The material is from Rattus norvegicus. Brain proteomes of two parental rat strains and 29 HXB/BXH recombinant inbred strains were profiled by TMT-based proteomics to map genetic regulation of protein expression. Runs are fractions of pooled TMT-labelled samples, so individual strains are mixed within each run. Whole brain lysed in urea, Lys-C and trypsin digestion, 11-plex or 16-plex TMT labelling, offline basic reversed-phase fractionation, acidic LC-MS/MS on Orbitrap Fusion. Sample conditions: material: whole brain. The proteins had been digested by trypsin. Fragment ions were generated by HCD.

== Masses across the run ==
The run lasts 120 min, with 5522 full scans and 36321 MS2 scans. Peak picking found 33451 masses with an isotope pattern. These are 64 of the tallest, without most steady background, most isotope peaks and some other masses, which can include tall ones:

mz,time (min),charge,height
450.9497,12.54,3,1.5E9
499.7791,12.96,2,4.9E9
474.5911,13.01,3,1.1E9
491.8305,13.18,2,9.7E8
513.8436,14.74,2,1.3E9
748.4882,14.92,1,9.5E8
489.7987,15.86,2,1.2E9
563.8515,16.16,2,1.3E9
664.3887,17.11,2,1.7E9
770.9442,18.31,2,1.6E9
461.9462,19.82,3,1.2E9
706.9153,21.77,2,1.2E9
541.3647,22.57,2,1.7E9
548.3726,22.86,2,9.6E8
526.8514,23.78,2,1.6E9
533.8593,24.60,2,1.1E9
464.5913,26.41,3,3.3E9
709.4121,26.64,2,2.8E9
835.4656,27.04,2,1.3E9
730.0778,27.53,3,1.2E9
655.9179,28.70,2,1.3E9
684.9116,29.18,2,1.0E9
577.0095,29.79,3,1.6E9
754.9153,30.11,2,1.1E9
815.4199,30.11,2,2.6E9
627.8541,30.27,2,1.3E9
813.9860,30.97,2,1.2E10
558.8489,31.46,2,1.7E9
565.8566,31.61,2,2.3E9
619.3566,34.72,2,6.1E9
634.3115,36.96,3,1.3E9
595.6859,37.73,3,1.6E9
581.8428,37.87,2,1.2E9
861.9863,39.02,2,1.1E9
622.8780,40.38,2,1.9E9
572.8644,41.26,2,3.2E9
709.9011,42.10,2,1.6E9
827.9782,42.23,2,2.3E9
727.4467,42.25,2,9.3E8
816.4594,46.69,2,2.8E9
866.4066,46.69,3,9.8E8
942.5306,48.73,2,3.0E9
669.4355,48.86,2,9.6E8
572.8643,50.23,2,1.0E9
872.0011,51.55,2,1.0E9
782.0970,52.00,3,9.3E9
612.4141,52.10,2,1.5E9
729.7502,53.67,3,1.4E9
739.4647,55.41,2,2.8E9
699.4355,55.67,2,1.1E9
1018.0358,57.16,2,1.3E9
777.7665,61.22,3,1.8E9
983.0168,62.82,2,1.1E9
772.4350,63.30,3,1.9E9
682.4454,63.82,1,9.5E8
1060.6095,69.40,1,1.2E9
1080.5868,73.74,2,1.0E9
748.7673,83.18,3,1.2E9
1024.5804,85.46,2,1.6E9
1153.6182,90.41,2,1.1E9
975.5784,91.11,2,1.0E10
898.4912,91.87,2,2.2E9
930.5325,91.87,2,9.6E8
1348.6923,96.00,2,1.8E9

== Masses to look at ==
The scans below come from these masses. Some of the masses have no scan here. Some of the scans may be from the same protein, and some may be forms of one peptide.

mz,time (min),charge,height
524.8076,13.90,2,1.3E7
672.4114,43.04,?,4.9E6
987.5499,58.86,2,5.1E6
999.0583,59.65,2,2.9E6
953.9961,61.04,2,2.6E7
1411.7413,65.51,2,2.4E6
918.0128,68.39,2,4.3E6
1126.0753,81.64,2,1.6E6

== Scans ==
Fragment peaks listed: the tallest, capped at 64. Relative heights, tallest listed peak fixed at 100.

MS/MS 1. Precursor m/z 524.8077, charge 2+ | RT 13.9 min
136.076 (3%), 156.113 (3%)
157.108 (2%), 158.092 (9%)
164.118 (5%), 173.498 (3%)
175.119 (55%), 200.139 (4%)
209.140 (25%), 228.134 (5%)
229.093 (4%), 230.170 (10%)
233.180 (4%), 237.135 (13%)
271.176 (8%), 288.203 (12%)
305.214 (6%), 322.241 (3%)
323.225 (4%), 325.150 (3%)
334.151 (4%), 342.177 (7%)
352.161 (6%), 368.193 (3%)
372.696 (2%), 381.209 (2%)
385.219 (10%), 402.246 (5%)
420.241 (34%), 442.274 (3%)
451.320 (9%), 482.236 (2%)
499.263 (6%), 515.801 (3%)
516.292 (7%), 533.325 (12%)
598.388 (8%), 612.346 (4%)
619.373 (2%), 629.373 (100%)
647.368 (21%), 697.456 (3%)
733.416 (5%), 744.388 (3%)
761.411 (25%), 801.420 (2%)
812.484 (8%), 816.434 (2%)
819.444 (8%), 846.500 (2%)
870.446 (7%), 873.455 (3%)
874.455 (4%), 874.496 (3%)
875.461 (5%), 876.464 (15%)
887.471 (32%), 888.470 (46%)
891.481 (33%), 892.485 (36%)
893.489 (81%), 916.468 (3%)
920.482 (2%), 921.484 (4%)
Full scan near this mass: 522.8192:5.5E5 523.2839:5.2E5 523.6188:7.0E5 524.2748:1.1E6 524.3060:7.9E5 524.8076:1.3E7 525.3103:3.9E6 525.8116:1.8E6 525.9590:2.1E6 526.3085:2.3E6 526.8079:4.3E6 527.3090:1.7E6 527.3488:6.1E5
Fragment matches: y1 +R = 175.119, y2 +L = 288.203, y4 +GG = 402.246, y5 +N = 516.292, y6 +L = 629.373, b1 +[TMTpro]-D = 420.241, b2 +L = 533.325, b3 +N = 647.368, b5 +GG = 761.411, b6 +L = 874.496, y1-H2O = 157.108, y1-NH3 = 158.092, y2-NH3 = 271.176, y4-NH3 = 385.219, y5-NH3 = 499.263, y6-NH3 = 612.346, b5-NH3 = 744.388, a3 = 619.373, a5 = 733.416, a6 = 846.500, precursor-H2O^2 = 515.801, internal LN-CO = 200.139, internal LN = 228.134, internal NGG = 229.093, internal LNGG = 342.177, intact tag = 305.214
Call: [TMTpro]-DLNGGLR
Estimated confidence: moderate, 75%
Source protein: DNA mismatch repair protein (Msh6, D4A0U9), if the peptide is right

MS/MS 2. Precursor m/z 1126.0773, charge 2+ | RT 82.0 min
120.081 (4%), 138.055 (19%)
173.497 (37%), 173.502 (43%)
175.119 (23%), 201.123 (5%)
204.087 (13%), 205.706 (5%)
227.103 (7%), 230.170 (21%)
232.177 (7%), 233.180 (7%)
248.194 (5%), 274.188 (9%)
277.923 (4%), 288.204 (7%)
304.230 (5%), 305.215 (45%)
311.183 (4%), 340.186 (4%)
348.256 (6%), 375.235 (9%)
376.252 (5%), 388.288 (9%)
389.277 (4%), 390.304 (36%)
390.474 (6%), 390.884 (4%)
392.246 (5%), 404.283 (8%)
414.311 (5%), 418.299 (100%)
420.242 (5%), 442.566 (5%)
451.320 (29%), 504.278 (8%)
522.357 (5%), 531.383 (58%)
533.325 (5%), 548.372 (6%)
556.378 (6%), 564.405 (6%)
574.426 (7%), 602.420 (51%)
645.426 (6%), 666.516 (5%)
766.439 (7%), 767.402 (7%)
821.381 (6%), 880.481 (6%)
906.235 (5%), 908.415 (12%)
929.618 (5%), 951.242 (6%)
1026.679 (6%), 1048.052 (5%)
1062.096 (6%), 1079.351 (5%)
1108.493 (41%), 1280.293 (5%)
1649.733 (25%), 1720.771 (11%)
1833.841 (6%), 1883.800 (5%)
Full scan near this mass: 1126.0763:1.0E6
Fragment matches: y1 +R = 175.119, y2 +V = 274.188, y3 +T = 375.235, y4 +E = 504.278, y7 +MGE = 821.381, y8 +S = 908.415, y10 +AE = 1108.493, y15 = 1649.733, y16 +A = 1720.771, y17 +L = 1833.841, b1 +[TMTpro]-L = 418.299, b2 +L = 531.383, b3 +A = 602.420, a1 = 390.304, a3 = 574.426, internal LS = 201.123, internal PE = 227.103, internal PEL = 340.186, intact tag = 305.215
Call: [TMTpro]-LLAPELSDAESMGEETVR
Estimated confidence: very strong, 99%
Source protein: PIH1 domain-containing protein 1 (Pih1d1, Q4V7F5)

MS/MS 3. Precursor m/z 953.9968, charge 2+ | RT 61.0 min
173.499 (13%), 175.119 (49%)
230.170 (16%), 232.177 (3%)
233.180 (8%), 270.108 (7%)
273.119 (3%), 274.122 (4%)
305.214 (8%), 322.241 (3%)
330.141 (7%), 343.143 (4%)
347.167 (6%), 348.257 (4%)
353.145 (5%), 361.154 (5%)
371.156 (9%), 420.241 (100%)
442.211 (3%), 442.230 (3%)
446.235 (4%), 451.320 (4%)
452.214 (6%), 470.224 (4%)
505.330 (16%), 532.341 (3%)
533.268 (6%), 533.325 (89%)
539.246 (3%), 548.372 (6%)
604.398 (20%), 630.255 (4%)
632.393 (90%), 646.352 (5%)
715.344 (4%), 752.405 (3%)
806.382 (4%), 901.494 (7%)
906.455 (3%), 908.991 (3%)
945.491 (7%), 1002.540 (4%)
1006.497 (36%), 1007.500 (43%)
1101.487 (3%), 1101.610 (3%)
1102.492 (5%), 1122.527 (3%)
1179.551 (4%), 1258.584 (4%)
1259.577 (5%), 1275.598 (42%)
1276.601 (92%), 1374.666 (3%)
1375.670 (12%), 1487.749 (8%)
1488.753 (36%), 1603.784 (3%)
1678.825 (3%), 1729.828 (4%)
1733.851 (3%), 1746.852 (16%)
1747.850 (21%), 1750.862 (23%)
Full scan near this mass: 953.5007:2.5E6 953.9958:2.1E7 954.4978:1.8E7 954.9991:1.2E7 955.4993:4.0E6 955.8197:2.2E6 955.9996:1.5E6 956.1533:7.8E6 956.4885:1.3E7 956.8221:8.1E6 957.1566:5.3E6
Fragment matches: y1 +R = 175.119, y3 +GD = 347.167, y4 +V = 446.235, y5 +S = 533.268, y6 +L = 646.352, y7 +C[Carbamidomethyl] = 806.382, y9 +TV = 1006.497, y12 +PGD = 1275.598, y13 +V = 1374.666, y14 +L = 1487.749, b1 +[TMTpro]-D = 420.241, b2 +L = 533.325, b3 +V = 632.393, b6 +PGD = 901.494, b7 +T = 1002.540, b8 +V = 1101.610, y2-NH3 = 273.119, y3-NH3 = 330.141, a2 = 505.330, a3 = 604.398, precursor-NH3^2 = 945.491, internal PGD = 270.108, internal C[Carbamidomethyl]L = 274.122, internal TVC[Carbamidomethyl]-H2O = 343.143, internal TVC[Carbamidomethyl] = 361.154, internal PGDT = 371.156, internal PGDTV = 470.224, internal PGDTVC[Carbamidomethyl] = 630.255, intact tag = 305.214, y9+i = 1007.500
Call: [TMTpro]-DLVPGDTVC[Carbamidomethyl]LSVGDR
Estimated confidence: very strong, 99%
Source protein: Calcium-transporting ATPase type 2C member 1 (Atp2c1, Q64566)

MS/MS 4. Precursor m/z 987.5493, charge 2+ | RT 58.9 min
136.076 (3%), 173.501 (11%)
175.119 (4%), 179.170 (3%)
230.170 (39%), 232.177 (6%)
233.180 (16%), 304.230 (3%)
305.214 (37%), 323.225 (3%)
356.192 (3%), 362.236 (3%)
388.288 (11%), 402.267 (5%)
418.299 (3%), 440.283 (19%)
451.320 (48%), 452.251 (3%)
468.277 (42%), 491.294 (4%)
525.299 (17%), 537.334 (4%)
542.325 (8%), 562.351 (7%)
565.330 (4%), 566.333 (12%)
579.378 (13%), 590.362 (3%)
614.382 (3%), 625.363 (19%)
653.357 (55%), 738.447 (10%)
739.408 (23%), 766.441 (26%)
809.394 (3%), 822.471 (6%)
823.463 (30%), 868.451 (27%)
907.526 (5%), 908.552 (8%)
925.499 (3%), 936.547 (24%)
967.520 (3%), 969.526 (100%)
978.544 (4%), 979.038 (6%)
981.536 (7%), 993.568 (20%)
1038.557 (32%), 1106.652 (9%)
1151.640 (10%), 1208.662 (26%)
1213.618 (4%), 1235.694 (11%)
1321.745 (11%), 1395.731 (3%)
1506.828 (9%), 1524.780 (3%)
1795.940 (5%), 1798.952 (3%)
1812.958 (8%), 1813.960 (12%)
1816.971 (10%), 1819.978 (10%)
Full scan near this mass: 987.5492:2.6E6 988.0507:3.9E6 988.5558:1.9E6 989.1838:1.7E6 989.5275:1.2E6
Fragment matches: y1 +K[TMTpro] = 451.320, y2 +Q = 579.378, y3 +C[Carbamidomethyl] = 739.408, y4 +E = 868.451, y5 +I = 981.536, y6 +G = 1038.557, y7 +L = 1151.640, y8 +G = 1208.662, y9 +L = 1321.745, y11 +GQ = 1506.828, b1 +[TMTpro]-Y = 468.277, b2 +G = 525.299, b3 +Q = 653.357, b4 +L = 766.441, b5 +G = 823.463, b6 +L = 936.547, b7 +G = 993.568, b8 +I = 1106.652, b9 +E = 1235.694, b10 +C[Carbamidomethyl] = 1395.731, y2-NH3 = 562.351, a1 = 440.283, a3 = 625.363, a4 = 738.447, a6 = 908.552, precursor-H2O^2 = 978.544, precursor-NH3^2 = 979.038, internal GQLG = 356.192, imm(Y) = 136.076, intact tag = 305.214
Call: [TMTpro]-YGQLGLGIEC[Carbamidomethyl]QK[TMTpro]
Estimated confidence: very strong, 99%
Source protein: Probable E3 ubiquitin-protein ligase HERC4 (Herc4, Q5PQN1)

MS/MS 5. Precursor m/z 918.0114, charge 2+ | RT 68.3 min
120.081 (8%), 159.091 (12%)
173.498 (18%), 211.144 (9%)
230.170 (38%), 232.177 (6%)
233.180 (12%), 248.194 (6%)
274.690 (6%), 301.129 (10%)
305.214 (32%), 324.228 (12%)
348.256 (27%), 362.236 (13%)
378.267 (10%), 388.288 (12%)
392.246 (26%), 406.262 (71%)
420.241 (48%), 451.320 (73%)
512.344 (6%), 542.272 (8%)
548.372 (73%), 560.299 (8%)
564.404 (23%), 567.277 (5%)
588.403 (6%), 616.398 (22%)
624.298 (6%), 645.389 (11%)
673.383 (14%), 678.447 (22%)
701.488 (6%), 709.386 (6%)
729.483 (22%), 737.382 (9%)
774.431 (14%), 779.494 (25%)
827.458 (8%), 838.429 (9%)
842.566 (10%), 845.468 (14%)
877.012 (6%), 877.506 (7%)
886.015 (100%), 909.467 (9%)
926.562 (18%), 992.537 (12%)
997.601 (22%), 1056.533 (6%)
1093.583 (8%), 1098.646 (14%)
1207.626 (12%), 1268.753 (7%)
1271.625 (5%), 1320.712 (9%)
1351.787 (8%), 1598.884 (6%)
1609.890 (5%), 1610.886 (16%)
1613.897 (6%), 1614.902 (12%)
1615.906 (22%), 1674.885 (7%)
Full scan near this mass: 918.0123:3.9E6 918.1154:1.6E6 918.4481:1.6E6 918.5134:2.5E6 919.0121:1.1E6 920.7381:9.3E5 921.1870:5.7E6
Fragment matches: y1 +K[TMTpro] = 451.320, y2 +L = 564.404, y3 +N = 678.447, y4 +T = 779.494, y5 +F = 926.562, y6 +A = 997.601, y7 +T = 1098.646, y9 +GL = 1268.753, b1 +[TMTpro]-D = 420.241, b2 +M[Oxidation] = 567.277, b3 +G = 624.298, b4 +L = 737.382, b5 +T = 838.429, b6 +A = 909.467, b7 +F = 1056.533, b9 +TN = 1271.625, y10-CH4SO = 1351.787, b3-CH4SO = 560.299, b4-CH4SO = 673.383, b5-CH4SO = 774.431, b6-CH4SO = 845.468, b7-CH4SO = 992.537, b8-CH4SO = 1093.583, b9-CH4SO = 1207.626, b10-CH4SO = 1320.712, a1 = 392.246, a4 = 709.386, precursor-CH4SO^2 = 886.015, imm(F) = 120.081, intact tag = 305.214
Call: [TMTpro]-DM[Oxidation]GLTAFTNLK[TMTpro]
Estimated confidence: very strong, 99%
Source protein: Murinoglobulin-1 (Mug1, Q03626) (or a close relative)

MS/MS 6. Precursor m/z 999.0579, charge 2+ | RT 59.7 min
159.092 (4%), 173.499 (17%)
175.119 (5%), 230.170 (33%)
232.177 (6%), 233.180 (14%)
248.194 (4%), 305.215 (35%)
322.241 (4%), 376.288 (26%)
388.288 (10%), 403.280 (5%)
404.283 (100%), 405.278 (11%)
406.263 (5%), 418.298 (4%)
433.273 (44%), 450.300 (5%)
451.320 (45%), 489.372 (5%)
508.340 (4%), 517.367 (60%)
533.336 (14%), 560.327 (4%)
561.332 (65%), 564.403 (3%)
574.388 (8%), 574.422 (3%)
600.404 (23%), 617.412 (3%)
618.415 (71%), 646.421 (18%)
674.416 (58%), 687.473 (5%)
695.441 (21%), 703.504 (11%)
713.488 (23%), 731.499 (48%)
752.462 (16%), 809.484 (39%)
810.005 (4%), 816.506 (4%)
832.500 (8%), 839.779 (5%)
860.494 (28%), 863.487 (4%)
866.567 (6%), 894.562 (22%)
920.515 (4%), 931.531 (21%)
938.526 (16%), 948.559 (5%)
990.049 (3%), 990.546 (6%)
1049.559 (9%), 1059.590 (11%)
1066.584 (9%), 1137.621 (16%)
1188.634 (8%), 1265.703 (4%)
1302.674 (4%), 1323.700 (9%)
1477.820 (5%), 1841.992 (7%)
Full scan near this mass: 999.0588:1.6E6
Fragment matches: y1 +K[TMTpro] = 451.320, y3 +PF = 695.441, y4 +G = 752.462, y5 +G = 809.484, y6 +E = 938.526, y7 +Q = 1066.584, y8 +A = 1137.621, y9 +W = 1323.700, b1 +[TMTpro]-Q = 433.273, b2 +Q = 561.332, b3 +I = 674.416, b4 +W = 860.494, b5 +A = 931.531, b6 +Q = 1059.590, b7 +E = 1188.634, b9 +GG = 1302.674, y6-H2O = 920.515, y7-NH3 = 1049.559, a1 = 405.278, a2 = 533.336, a3 = 646.421, a4 = 832.500, precursor-H2O^2 = 990.049, precursor-NH3^2 = 990.546, imm(W) = 159.092, intact tag = 305.215
Call: [TMTpro]-QQIWAQEGGPFK[TMTpro]
Estimated confidence: very strong, 99%
Source protein: Large ribosomal subunit protein bL32m (Mrpl32, D4AEG6)

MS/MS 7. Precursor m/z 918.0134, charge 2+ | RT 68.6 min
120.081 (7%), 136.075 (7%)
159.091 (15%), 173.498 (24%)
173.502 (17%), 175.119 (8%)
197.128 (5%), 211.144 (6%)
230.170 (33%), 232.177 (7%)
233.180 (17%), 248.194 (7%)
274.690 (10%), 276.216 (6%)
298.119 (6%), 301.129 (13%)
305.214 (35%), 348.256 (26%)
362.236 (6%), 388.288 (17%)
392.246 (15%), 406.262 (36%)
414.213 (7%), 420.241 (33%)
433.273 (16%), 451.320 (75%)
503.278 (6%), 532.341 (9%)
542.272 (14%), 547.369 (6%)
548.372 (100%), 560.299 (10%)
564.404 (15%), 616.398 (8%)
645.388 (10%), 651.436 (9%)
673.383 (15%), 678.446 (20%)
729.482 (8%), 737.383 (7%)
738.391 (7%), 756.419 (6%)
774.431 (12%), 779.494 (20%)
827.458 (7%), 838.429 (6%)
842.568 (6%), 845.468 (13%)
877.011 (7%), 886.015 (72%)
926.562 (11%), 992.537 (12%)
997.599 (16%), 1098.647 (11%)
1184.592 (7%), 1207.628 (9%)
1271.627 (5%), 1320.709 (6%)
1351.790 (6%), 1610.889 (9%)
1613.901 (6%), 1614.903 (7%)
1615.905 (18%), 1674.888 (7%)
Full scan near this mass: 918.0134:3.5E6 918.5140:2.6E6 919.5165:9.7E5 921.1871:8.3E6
Same precursor as scan 5 and at about the same time. The peaks in common include that scan's b9, y1, y2, y3, y4, y5, y6 and y7.
Fragment matches: y1 +K[TMTpro] = 451.320, y2 +L = 564.404, y3 +N = 678.446, y4 +T = 779.494, y5 +F = 926.562, y6 +A = 997.599, y7 +T = 1098.647, b1 +[TMTpro]-D = 420.241, b4 +M[Oxidation]GL = 737.383, b5 +T = 838.429, b9 = 1271.627, y10-CH4SO = 1351.790, b2-CH4SO = 503.278, b3-CH4SO = 560.299, b4-CH4SO = 673.383, b5-CH4SO = 774.431, b6-CH4SO = 845.468, b7-CH4SO = 992.537, b9-CH4SO = 1207.628, b10-CH4SO = 1320.709, a1 = 392.246, precursor-CH4SO^2 = 886.015, imm(F) = 120.081, intact tag = 305.214
Call: [TMTpro]-DM[Oxidation]GLTAFTNLK[TMTpro]
Estimated confidence: very strong, 99%
Source protein: Murinoglobulin-1 (Mug1, Q03626) (or a close relative)

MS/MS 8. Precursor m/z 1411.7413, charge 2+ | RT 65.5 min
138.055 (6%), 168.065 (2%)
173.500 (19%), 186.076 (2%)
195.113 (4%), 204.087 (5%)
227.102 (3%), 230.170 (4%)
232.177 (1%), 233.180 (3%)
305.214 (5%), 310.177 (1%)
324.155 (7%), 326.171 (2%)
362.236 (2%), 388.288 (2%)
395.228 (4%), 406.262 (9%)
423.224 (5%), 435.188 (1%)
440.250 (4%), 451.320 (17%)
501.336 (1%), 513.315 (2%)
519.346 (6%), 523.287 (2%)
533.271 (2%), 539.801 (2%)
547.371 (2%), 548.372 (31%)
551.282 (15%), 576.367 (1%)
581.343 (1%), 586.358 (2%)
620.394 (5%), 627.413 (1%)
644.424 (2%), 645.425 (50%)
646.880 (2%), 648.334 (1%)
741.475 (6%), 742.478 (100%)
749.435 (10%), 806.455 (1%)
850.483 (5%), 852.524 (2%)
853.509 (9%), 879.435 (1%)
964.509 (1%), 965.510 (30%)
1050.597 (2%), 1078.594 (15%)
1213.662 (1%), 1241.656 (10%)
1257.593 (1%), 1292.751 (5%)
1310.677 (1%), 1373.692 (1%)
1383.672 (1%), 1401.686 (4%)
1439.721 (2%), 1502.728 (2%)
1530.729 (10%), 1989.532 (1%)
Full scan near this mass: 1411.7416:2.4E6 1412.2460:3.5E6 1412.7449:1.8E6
Fragment matches: y1 +K[TMTpro] = 451.320, y2 +P = 548.372, y3 +P = 645.425, y4 +P = 742.478, y9 = 1292.751, y9^2 = 646.880, b1 +[TMTpro]-T = 406.262, b2 +L = 519.346, b3 +T = 620.394, b4 +E = 749.435, b5 +T = 850.483, b6 +D = 965.510, b7 +L = 1078.594, b8 +Y = 1241.656, b9 +C[Carbamidomethyl] = 1401.686, b10 +E = 1530.729, y3-H2O = 627.413, y5-NH3 = 853.509, b2-H2O = 501.336, b9-H2O = 1383.672, a7 = 1050.597, a8 = 1213.662, a9 = 1373.692, a10 = 1502.728, internal PP = 195.113, internal EP = 227.102, internal EPP = 324.155, internal PEV = 326.171, internal PPEV = 423.224, internal PPEVQ = 551.282, internal PPEVQP = 648.334, intact tag = 305.214
Call: [TMTpro]-TLTETDLYC[Carbamidomethyl]EPPEVQPPPK[TMTpro]
Estimated confidence: very strong, 99%
Source protein: Plexin-B2 (Plxnb2, A6K7K6)

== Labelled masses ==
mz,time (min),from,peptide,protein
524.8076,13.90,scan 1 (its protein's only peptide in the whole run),[TMTpro]-DLNGGLR (uncertain),"Msh6, if the peptide is right (rests on one peptide)"
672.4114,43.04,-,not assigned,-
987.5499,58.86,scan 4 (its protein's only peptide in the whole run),[TMTpro]-YGQLGLGIEC[Carbamidomethyl]QK[TMTpro],Herc4 (rests on one peptide)
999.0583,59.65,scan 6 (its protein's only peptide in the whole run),[TMTpro]-QQIWAQEGGPFK[TMTpro],Mrpl32 (rests on one peptide)
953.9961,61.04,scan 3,[TMTpro]-DLVPGDTVC[Carbamidomethyl]LSVGDR,Atp2c1
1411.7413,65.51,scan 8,[TMTpro]-TLTETDLYC[Carbamidomethyl]EPPEVQPPPK[TMTpro],Plxnb2
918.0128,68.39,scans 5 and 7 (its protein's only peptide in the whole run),[TMTpro]-DM[Oxidation]GLTAFTNLK[TMTpro],Mug1 (or a close relative) (rests on one peptide)
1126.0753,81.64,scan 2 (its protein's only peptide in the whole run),[TMTpro]-LLAPELSDAESMGEETVR,Pih1d1 (rests on one peptide)